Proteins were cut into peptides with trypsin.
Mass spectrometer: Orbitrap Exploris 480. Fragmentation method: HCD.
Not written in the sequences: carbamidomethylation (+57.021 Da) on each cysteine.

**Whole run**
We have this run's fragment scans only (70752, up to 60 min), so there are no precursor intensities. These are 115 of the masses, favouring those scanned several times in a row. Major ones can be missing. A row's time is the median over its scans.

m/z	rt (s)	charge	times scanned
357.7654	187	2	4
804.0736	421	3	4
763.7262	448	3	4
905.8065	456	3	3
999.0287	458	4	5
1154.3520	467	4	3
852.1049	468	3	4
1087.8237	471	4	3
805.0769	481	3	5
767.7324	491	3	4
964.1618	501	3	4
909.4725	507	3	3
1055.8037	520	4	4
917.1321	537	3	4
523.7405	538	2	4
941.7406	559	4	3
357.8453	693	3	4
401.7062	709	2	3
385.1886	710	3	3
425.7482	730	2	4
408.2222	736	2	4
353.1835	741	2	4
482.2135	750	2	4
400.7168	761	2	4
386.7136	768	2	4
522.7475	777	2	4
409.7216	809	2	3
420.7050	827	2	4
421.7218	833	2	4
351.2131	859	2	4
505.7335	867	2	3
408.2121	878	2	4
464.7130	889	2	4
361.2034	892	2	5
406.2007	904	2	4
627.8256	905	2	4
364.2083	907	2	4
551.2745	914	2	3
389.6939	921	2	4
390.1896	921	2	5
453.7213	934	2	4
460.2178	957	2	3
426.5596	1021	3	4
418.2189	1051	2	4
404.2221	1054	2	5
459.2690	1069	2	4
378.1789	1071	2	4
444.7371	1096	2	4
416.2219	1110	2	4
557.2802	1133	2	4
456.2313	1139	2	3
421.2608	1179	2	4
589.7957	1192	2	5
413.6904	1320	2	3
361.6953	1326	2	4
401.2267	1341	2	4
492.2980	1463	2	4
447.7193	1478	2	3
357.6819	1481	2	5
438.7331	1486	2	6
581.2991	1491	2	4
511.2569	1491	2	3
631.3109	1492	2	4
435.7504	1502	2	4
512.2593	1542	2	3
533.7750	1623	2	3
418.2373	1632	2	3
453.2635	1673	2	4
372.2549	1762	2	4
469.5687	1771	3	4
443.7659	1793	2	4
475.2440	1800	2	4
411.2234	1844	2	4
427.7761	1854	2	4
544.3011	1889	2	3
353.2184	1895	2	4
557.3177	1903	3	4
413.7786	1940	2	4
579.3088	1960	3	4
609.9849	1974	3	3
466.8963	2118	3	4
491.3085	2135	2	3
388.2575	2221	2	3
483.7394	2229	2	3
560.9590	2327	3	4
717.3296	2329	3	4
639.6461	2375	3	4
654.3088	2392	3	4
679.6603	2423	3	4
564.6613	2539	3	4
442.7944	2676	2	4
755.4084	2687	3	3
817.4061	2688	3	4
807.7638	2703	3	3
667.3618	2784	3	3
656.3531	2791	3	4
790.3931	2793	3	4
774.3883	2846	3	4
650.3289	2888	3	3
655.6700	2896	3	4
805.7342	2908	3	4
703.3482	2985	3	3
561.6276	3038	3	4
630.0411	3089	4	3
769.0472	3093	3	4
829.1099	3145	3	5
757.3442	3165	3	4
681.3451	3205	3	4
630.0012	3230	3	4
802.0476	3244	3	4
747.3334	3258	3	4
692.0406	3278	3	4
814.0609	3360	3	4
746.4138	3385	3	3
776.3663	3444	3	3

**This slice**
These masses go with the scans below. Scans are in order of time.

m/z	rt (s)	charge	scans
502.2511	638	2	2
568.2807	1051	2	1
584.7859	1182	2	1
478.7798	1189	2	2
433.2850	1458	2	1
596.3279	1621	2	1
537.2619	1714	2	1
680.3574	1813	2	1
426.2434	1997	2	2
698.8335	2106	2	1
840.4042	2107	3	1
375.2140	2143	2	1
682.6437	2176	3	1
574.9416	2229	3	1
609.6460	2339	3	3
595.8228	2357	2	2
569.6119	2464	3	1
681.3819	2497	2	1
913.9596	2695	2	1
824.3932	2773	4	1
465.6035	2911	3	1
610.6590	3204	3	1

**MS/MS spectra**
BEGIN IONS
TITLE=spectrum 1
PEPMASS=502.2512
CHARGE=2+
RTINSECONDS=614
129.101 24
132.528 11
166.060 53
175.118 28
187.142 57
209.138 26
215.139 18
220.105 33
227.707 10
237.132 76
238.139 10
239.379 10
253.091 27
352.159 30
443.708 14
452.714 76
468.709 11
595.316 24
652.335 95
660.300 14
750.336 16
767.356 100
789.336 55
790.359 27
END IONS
Assignment: VHDGPPPER (confidence 99%)
Ions assigned:
y1: 175.118
a2: 209.138
b2: 237.132
int(HD): 253.091
b3: 352.159
y8-18^2: 443.708
y8^2: 452.714
y5: 595.316
y6: 652.335
y7-17: 750.336
y7: 767.356

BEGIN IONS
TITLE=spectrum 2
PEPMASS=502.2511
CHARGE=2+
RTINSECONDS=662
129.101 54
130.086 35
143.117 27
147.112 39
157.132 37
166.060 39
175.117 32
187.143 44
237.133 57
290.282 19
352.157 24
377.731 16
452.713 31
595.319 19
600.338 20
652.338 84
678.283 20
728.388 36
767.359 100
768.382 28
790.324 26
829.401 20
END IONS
The same precursor as scan 1. Recurring here: scan 1's b2, b3, y1, y5, y6, y7 and y8^2.
Assignment: VHDGPPPER (confidence 99%)
Ions assigned:
y1: 175.117
b2: 237.133
b3: 352.157
y8^2: 452.713
y5: 595.319
y6: 652.338
y7: 767.359

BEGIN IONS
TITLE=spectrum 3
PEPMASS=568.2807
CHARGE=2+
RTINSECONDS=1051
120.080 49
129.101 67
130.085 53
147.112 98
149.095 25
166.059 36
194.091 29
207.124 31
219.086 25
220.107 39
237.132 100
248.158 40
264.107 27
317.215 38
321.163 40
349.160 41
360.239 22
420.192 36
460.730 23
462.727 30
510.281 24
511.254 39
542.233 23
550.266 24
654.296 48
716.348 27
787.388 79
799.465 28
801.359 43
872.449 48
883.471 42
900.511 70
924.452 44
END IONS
Assignment: GGPHAAYFSTK (confidence 99%)
Ions assigned:
imm(F): 120.080
y1-18: 129.101
y1-17: 130.085
y1: 147.112
b3-18: 194.091
y2: 248.158
a4: 321.163
b4: 349.160
b5: 420.192
y8^2: 462.727
y9^2: 511.254
b7: 654.296
y6: 716.348
y7: 787.388
b8: 801.359
y8: 924.452

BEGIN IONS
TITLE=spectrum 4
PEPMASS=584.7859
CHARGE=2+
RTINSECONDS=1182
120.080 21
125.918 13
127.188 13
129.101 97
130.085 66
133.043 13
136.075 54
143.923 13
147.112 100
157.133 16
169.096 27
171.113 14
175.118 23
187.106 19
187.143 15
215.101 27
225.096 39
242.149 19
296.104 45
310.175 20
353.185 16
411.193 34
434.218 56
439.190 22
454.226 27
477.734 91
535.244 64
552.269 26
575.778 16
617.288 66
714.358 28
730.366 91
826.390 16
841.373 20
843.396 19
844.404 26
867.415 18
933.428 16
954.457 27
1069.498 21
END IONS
Assignment: VDSHLYSGYK (confidence 99%)
Ions assigned:
y1-18: 129.101
y1-17: 130.085
imm(Y): 136.075
y1: 147.112
a2: 187.106
b2: 215.101
int(SH): 225.096
y2: 310.175
a4: 411.193
y7^2: 434.218
b4: 439.190
y4: 454.226
y8^2: 477.734
y9^2: 535.244
b5: 552.269
p-18^2: 575.778
y5: 617.288
y6: 730.366
b8-18: 841.373
y7: 867.415
y8: 954.457
y9: 1069.498

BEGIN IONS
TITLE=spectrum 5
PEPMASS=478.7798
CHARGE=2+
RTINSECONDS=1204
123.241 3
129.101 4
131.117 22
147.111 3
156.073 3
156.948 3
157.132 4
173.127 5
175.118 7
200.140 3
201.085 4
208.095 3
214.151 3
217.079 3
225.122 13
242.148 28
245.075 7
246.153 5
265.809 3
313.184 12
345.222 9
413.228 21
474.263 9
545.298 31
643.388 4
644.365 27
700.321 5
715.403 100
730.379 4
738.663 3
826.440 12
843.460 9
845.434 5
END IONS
Assignment: LQAGLVEAR (confidence 95%)
Ions assigned:
y1: 175.118
int(EA): 201.085
a2: 214.151
b2-17: 225.122
b2: 242.148
y2: 246.153
b3: 313.184
y8-18^2: 413.228
y4: 474.263
y6: 644.365
y7: 715.403
y8-17: 826.440
y8: 843.460

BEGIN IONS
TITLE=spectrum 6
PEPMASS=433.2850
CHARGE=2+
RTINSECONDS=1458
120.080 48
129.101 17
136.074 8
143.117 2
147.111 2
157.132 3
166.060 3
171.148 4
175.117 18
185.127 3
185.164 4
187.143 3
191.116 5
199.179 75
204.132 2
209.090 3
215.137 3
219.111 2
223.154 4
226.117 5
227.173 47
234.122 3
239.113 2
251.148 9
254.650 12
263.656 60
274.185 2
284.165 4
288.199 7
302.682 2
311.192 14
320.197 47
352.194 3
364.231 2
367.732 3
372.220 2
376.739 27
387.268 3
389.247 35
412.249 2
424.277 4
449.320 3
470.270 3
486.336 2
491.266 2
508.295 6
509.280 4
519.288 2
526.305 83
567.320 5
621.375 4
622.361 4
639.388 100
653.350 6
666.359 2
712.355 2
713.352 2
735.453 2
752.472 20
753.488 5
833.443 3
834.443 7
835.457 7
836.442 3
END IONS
Assignment: LLLHTIR (confidence 99%)
Ions assigned:
y1: 175.117
int(TI-28): 187.143
a2: 199.179
int(TI): 215.137
int(LH-28): 223.154
b2: 227.173
int(HT): 239.113
int(LH): 251.148
y4-18^2: 254.650
y4^2: 263.656
y2: 288.199
y5-18^2: 311.192
y5^2: 320.197
int(LHT): 352.194
int(LLH): 364.231
y6-18^2: 367.732
y3-17: 372.220
y6^2: 376.739
y3: 389.247
p-18^2: 424.277
y4-18: 508.295
y4-17: 509.280
y4: 526.305
y5-18: 621.375
y5-17: 622.361
y5: 639.388
y6: 752.472

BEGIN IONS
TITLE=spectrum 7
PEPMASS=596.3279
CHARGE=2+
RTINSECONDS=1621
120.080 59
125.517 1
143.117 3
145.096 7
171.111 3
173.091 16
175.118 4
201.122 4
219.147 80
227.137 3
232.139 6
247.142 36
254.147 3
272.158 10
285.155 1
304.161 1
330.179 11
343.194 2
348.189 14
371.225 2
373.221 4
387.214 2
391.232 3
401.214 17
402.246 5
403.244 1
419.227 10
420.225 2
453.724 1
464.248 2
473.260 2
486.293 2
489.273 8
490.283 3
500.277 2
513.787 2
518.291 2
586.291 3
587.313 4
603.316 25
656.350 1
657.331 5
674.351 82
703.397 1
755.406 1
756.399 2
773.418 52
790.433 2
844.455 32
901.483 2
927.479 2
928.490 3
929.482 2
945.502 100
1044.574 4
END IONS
Assignment: FVTAVANSGIGR (confidence 99%)
Ions assigned:
imm(F): 120.080
int(AV-28): 143.117
int(TA-28): 145.096
int(AV): 171.111
int(TA): 173.091
y1: 175.118
int(VT): 201.122
a2: 219.147
y2: 232.139
b2: 247.142
int(VTA-18): 254.147
int(VTA): 272.158
int(VAN): 285.155
b3-18: 330.179
int(TAVA): 343.194
b3: 348.189
int(VTAV): 371.225
y8^2: 387.214
a4: 391.232
b4-18: 401.214
y4: 402.246
b4: 419.227
y10-18^2: 464.248
y10^2: 473.260
y5: 489.273
b5-18: 500.277
y11-18^2: 513.787
b5: 518.291
y6-17: 586.291
p-18^2: 587.313
y6: 603.316
y7-18: 656.350
y7-17: 657.331
y7: 674.351
y8-18: 755.406
y8-17: 756.399
y8: 773.418
y9: 844.455
y10: 945.502
y11: 1044.574

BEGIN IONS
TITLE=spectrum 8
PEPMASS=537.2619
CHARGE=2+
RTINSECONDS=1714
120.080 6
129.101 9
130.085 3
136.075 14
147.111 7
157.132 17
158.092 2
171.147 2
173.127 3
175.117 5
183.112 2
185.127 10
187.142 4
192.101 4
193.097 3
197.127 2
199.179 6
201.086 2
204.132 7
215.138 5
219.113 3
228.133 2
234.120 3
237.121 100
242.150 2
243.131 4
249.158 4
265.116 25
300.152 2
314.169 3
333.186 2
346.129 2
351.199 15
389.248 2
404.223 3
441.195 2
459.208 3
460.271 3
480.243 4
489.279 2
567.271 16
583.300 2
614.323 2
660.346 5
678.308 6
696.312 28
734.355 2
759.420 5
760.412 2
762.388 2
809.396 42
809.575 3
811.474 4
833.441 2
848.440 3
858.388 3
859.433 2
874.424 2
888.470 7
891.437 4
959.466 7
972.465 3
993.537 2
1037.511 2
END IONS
Assignment: TYIESEFGK (confidence 99%)
Ions assigned:
imm(F): 120.080
y1-18: 129.101
y1-17: 130.085
imm(Y): 136.075
y1: 147.111
y2: 204.132
int(IE-28): 215.138
a2: 237.121
int(IE): 243.131
b2: 265.116
y3: 351.199
y4: 480.243
y5: 567.271
y6-18: 678.308
y6: 696.312
y7: 809.396
y8: 972.465

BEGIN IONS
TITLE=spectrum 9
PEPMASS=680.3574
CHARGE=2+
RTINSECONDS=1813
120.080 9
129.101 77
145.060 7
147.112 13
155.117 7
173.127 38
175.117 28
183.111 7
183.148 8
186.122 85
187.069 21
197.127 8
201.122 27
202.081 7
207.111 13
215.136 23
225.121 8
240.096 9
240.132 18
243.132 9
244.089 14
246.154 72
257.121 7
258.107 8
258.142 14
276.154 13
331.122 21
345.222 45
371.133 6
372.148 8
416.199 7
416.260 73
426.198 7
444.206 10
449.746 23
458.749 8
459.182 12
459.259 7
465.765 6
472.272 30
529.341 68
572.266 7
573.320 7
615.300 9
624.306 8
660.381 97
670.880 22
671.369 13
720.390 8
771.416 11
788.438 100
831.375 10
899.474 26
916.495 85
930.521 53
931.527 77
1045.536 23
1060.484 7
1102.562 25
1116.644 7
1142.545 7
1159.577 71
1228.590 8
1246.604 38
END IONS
Assignment: LSGGEQQMLAVAR (confidence 80%); LSGGEQQMLAIGR (confidence 15%)
The evidence is split between these peptides.
Ions assigned for the first candidate:
int(SG): 145.060
a2: 173.127
y1: 175.117
b2-18: 183.111
int(GE): 187.069
b2: 201.122
int(SGG): 202.081
int(EQ-18): 240.096
b3-18: 240.132
int(GGE): 244.089
y2: 246.154
int(QQ): 257.121
int(EQ): 258.107
b3: 258.142
int(SGGE): 331.122
y3: 345.222
int(GGEQ): 372.148
y4: 416.260
b5-18: 426.198
b5: 444.206
y8^2: 458.749
y5: 529.341
b6: 572.266
y12-17^2: 615.300
y6: 660.381
y7-17: 771.416
y7: 788.438
y8-17: 899.474
y8: 916.495
y9: 1045.536
y10: 1102.562
y11-17: 1142.545
y11: 1159.577
y12-18: 1228.590
y12: 1246.604

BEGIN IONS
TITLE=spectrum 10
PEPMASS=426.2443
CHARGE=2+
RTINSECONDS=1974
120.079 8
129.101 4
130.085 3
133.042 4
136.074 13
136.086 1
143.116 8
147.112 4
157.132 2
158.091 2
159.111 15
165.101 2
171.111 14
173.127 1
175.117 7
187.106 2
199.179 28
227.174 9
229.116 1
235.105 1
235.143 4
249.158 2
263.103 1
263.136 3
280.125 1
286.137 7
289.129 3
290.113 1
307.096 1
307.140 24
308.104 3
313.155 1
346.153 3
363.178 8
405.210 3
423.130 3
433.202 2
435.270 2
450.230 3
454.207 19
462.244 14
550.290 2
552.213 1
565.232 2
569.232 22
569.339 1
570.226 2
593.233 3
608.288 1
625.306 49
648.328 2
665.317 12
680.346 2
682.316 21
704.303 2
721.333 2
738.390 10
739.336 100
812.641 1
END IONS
Assignment: LLYVMGR (confidence 95%)
Ions assigned:
imm(Y): 136.074
y1-17: 158.091
y1: 175.117
a2: 199.179
b2: 227.174
y5^2: 313.155
y3-17: 346.153
y3: 363.178
y4: 462.244
y5-17: 608.288
y5: 625.306
y6: 738.390
Another precursor seems to contribute: IGLDFCK (2+), giving y1 147.112, b2 171.111, y2 307.140, y3 454.207, y4 569.232, y5 682.316, y6 739.336

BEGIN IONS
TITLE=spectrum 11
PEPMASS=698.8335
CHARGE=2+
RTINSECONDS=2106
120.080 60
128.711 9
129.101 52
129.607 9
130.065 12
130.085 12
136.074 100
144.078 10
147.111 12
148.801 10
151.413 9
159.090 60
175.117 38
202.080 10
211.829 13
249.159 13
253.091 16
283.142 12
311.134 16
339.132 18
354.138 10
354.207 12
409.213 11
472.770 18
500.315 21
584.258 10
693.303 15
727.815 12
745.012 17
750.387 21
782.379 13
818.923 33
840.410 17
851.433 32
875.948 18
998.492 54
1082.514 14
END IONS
Assignment: none found

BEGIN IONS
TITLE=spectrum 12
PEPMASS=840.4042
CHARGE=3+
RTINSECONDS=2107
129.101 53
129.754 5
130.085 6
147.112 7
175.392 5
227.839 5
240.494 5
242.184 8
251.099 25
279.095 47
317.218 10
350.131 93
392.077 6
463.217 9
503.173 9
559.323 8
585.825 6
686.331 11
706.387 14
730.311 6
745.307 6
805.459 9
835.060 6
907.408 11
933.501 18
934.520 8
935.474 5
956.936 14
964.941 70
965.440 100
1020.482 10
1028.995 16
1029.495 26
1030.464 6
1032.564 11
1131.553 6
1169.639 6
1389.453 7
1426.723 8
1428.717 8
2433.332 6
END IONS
Assignment: DYAIKPMNCPCHVQVFNQGLK (confidence 99%)
Ions assigned:
y1-18: 129.101
y1-17: 130.085
y1: 147.112
y2-18: 242.184
a2: 251.099
b2: 279.095
y3: 317.218
b3: 350.131
b4: 463.217
int(PMNC): 503.173
y5: 559.323
y6: 706.387
y7: 805.459
b15^2: 907.408
y8: 933.501
y16^2: 964.941
y16^2 isotope: 965.440
y17-17^2: 1020.482
y17^2: 1028.995
y17^2 isotope: 1029.495
y9: 1032.564
y10: 1169.639
y12: 1426.723

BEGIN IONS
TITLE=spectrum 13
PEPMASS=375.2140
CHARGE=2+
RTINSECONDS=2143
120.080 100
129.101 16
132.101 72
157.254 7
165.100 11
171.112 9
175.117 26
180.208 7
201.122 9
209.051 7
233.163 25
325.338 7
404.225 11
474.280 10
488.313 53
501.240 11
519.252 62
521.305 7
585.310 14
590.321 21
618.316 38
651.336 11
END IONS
Assignment: KGFADVL (confidence 90%)
Ions assigned:
imm(F): 120.080
y1: 132.101
b4: 404.225
b5-18: 501.240
b5: 519.252
b6: 618.316

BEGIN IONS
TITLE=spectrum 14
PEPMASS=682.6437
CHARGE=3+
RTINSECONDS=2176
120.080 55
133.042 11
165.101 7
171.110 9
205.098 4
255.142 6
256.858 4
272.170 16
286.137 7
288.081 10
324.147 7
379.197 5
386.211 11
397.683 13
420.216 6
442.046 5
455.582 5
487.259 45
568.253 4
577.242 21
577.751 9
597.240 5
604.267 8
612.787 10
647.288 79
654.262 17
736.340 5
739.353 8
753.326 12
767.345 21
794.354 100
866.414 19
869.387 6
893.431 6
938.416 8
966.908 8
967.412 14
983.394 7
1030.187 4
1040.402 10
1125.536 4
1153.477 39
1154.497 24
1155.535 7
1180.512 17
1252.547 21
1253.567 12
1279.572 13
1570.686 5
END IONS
Assignment: no peptide assigned

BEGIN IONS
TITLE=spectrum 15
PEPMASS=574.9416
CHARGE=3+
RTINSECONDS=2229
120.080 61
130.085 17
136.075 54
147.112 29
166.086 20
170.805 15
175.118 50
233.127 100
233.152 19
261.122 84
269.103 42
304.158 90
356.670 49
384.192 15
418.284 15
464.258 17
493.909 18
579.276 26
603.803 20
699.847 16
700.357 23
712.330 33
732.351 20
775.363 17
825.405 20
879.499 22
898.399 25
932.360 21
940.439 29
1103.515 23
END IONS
Assignment: PYVM(+15.99)LYDLHGVDER (confidence 99%)
Ions assigned:
imm(Y): 136.075
y1: 175.118
a2: 233.127
b2: 261.122
y2: 304.158
y6^2: 356.670
y6: 712.330
y7: 825.405
b7: 898.399
y8: 940.439
y9: 1103.515

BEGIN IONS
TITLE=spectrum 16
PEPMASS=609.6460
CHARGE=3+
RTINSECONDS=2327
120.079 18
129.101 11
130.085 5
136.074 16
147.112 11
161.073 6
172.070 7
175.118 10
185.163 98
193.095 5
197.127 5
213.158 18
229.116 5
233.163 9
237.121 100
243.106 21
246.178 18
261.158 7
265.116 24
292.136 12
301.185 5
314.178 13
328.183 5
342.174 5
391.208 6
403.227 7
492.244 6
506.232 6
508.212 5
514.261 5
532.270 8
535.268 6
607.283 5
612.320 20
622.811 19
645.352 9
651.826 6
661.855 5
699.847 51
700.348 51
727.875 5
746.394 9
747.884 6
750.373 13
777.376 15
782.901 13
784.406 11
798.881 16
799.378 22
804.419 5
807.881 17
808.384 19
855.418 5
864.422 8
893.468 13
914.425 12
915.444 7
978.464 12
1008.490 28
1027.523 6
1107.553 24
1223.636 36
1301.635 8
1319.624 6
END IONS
Assignment: VIDTPGHVDFTIEVER (confidence 99%)
Ions assigned:
imm(F): 120.079
y1: 175.118
a2: 185.163
b2: 213.158
int(ID): 229.116
int(PGH): 292.136
y5-18^2: 314.178
b3: 328.183
y3: 403.227
int(PGHVD): 506.232
y4-18: 514.261
y4: 532.270
y10^2: 622.811
y5: 645.352
y12^2: 699.847
y12^2 isotope: 700.348
y6: 746.394
y13^2: 750.373
y14-18^2: 798.881
y14-17^2: 799.378
y14^2: 807.881
y14^2 isotope: 808.384
y15-18^2: 855.418
y15^2: 864.422
y7: 893.468
y8: 1008.490
y9: 1107.553
y11: 1301.635

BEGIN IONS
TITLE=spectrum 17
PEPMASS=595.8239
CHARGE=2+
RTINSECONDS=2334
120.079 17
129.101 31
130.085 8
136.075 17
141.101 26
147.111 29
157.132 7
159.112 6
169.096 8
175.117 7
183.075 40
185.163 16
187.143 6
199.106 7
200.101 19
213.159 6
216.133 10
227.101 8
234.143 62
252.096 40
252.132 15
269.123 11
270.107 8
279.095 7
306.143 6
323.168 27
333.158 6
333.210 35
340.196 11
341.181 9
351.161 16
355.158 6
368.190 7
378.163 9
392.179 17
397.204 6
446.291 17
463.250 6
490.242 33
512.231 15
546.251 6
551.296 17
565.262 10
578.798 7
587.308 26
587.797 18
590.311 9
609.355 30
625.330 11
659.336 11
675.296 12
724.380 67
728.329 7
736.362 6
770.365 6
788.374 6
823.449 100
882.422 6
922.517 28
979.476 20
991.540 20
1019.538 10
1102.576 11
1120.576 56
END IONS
Assignment: AQS(-18.01)VVDYLVSK (confidence 90%)
Ions assigned:
y1-18: 129.101
y1-17: 130.085
imm(Y): 136.075
int(S(-18.01)V-28): 141.101
y1: 147.111
int(S(-18.01)V): 169.096
b2-17: 183.075
int(LV-28): 185.163
b2: 200.101
int(LV): 213.159
y2-18: 216.133
y2: 234.143
b3-17: 252.096
b3: 269.123
int(DY): 279.095
y3: 333.210
a4: 340.196
b4-17: 351.161
b4: 368.190
int(VDY): 378.163
int(DYL): 392.179
y4: 446.291
int(YLVS): 463.250
y10-18^2: 551.296
b6-17: 565.262
p-17^2: 587.308
y5: 609.355
y6: 724.380
y7: 823.449
y8: 922.517
y9: 991.540
y10-17: 1102.576

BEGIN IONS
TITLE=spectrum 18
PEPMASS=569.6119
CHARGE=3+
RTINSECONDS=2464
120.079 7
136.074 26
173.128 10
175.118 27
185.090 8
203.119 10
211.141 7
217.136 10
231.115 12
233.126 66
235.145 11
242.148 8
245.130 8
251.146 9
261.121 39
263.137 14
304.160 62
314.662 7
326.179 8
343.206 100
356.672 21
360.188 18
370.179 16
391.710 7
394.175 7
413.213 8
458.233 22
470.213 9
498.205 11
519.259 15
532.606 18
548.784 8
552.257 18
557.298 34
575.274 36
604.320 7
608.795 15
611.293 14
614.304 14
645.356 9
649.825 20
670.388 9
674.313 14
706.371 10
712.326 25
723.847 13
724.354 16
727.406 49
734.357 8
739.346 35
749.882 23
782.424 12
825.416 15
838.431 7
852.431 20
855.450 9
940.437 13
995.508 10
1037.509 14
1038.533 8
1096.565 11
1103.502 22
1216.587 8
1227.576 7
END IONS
Compared with scan 15, this peptide measures about 15.99 Da lighter. The peaks in common include that scan's b2, y1, y2, y6, y6^2, y7, y8 and y9.
Assignment: PYVMLYDLHGVDER (confidence 99%)
Ions assigned:
imm(Y): 136.074
y1: 175.118
int(VM-28): 203.119
int(ML-28): 217.136
int(VM): 231.115
a2: 233.126
int(YV-28): 235.145
int(ML): 245.130
int(LH): 251.146
b2: 261.121
int(YV): 263.137
y2: 304.160
y6^2: 356.672
b3: 360.188
int(YVM): 394.175
y7^2: 413.213
y9^2: 552.257
y5: 575.274
b5: 604.320
y10^2: 608.795
y11^2: 674.313
y6: 712.326
y12^2: 723.847
y12^2 isotope: 724.354
y7: 825.416
y8: 940.437
y9: 1103.502
y10: 1216.587

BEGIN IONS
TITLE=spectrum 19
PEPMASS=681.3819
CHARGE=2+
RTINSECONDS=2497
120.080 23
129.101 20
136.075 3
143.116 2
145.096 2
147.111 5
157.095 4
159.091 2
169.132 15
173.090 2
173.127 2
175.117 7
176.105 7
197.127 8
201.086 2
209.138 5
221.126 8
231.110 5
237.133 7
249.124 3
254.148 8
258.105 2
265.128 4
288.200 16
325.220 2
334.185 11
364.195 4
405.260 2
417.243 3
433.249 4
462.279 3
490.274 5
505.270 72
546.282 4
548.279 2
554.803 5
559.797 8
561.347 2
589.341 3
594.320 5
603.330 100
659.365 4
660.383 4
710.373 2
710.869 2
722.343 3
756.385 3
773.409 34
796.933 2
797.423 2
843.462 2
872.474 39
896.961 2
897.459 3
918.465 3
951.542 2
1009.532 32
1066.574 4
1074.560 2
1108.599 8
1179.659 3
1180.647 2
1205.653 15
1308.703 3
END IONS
Assignment: GVPVHVNIEEIR (confidence 99%)
Ions assigned:
a2: 129.101
b2: 157.095
int(VP-28): 169.132
y1: 175.117
int(VP): 197.127
int(VH-28): 209.138
int(VH): 237.133
b3: 254.148
y2: 288.200
int(PVH): 334.185
y3: 417.243
int(VPVH): 433.249
a5: 462.279
b5: 490.274
y8^2: 505.270
y4: 546.282
y9^2: 554.803
a6: 561.347
b6: 589.341
b11^2: 594.320
y10^2: 603.330
y5: 659.365
y6-17: 756.385
y6: 773.409
y7: 872.474
y8: 1009.532
y9: 1108.599
y10: 1205.653

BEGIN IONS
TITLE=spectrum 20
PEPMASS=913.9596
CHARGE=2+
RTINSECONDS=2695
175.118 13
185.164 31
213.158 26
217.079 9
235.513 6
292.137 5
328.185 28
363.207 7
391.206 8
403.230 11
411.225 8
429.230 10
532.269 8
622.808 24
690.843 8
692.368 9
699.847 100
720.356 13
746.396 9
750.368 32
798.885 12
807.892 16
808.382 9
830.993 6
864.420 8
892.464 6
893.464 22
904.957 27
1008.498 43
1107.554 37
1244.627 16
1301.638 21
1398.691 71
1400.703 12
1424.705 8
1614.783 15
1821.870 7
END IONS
The same neutral mass as scan 16, in a different charge state, but 6 min later. Shared peaks include scan 16's y8, y9, y10^2, y11, y12^2, y13^2, y14^2 and y15^2.
Assignment: VIDTPGHVDFTIEVER (confidence 90%)
Ions assigned:
y1: 175.118
a2: 185.164
b2: 213.158
int(DT): 217.079
int(PGH): 292.137
b3: 328.185
int(PGHV): 391.206
y3: 403.230
b4-18: 411.225
b4: 429.230
y4: 532.269
y10^2: 622.808
y12-18^2: 690.843
a7: 692.368
y12^2: 699.847
b7: 720.356
y6: 746.396
y13^2: 750.368
y14-18^2: 798.885
y14^2: 807.892
y15^2: 864.420
y7: 893.464
p-18^2: 904.957
y8: 1008.498
y9: 1107.554
y10: 1244.627
y11: 1301.638
y12: 1398.691
b13: 1424.705
y14: 1614.783

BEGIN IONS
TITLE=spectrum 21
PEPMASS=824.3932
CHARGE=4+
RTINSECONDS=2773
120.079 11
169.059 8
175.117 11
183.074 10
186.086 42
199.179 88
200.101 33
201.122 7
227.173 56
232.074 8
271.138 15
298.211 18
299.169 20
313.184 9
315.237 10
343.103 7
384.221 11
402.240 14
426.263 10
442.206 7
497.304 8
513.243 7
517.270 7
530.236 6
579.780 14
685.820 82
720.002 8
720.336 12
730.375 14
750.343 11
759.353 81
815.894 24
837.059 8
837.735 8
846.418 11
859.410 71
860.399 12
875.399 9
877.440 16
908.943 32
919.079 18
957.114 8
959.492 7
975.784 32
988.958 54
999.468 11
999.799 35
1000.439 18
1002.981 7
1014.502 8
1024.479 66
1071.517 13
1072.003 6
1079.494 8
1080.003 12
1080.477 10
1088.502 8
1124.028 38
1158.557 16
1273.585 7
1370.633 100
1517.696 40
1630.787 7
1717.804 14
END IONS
Assignment: ANLAGLMDGYFHHEASIEGGQHLNVNVMNR (confidence 90%)
Ions assigned:
imm(F): 120.079
b2-17: 169.059
y1: 175.117
b2: 186.086
b3: 299.169
y22^3: 837.059
y7: 846.418
y23^3: 875.399
y24^3: 919.079
y8: 959.492
y26^3: 975.784
y27^3: 999.468
y27^3 isotope: 999.799
y18^2: 1002.981
y19^2: 1071.517
b24-17^2: 1273.585
Another precursor seems to contribute: LIAQACVSIFPDSGHFNVDNIR (3+), giving b2 227.173, b3 298.211, y3 402.240, b5 497.304, y4 517.270, y6 730.375, y7 877.440, y8 1014.502, y10 1158.557, y12 1370.633, y13 1517.696, y14 1630.787, y15 1717.804

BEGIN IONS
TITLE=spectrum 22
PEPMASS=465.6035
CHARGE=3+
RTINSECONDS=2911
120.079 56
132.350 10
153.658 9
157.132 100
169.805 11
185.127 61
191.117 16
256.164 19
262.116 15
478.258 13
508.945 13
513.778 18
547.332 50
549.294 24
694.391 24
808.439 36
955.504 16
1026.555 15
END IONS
Assignment: ALLAAFNFPFRK (confidence 99%)
Ions assigned:
imm(F): 120.079
a2: 157.132
b2: 185.127
int(LAA): 256.164
int(FN): 262.116
y7^2: 478.258
y8^2: 513.778
y4: 547.332
y9^2: 549.294
y5: 694.391
y6: 808.439
y7: 955.504
y8: 1026.555

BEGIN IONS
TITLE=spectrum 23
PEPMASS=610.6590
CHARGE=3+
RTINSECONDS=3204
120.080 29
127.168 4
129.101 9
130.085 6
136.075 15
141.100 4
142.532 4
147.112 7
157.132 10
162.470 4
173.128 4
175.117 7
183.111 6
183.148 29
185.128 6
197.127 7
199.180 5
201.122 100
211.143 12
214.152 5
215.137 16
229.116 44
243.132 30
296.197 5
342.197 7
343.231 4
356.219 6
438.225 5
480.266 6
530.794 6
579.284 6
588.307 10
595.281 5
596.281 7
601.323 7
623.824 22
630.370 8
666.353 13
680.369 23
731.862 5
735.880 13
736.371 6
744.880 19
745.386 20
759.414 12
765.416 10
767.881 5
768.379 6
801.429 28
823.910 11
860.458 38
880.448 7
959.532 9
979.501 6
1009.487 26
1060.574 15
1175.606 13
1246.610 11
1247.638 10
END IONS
Assignment: DLLELADTVTEMRPVK (confidence 99%)
Ions assigned:
y1-18: 129.101
y1-17: 130.085
y1: 147.112
int(LA-28): 157.132
int(LA): 185.128
int(PV): 197.127
a2: 201.122
int(LE-28): 215.137
b2: 229.116
int(LE): 243.132
b3: 342.197
y3: 343.231
y8^2: 480.266
y9^2: 530.794
y10^2: 588.307
y11^2: 623.824
y5: 630.370
y12^2: 680.369
y13-18^2: 735.880
y13-17^2: 736.371
y13^2: 744.880
y13^2 isotope: 745.386
y6: 759.414
y14^2: 801.429
y7: 860.458
y8: 959.532
y9: 1060.574
y10: 1175.606

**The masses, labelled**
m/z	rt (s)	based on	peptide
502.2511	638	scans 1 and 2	VHDGPPPER
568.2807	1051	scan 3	GGPHAAYFSTK
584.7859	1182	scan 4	VDSHLYSGYK
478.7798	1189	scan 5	LQAGLVEAR
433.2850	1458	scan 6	LLLHTIR
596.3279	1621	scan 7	FVTAVANSGIGR
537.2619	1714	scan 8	TYIESEFGK
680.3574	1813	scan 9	LSGGEQQMLAVAR (uncertain)
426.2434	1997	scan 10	LLYVMGR
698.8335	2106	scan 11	not assigned
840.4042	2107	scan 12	DYAIKPMNCPCHVQVFNQGLK
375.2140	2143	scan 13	KGFADVL
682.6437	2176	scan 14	not assigned
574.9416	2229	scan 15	PYVM(+15.99)LYDLHGVDER
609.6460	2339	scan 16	VIDTPGHVDFTIEVER
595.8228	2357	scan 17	AQS(-18.01)VVDYLVSK
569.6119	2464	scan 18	PYVMLYDLHGVDER
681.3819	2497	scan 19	GVPVHVNIEEIR
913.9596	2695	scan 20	VIDTPGHVDFTIEVER
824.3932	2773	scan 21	ANLAGLMDGYFHHEASIEGGQHLNVNVMNR
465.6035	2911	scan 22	ALLAAFNFPFRK
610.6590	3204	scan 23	DLLELADTVTEMRPVK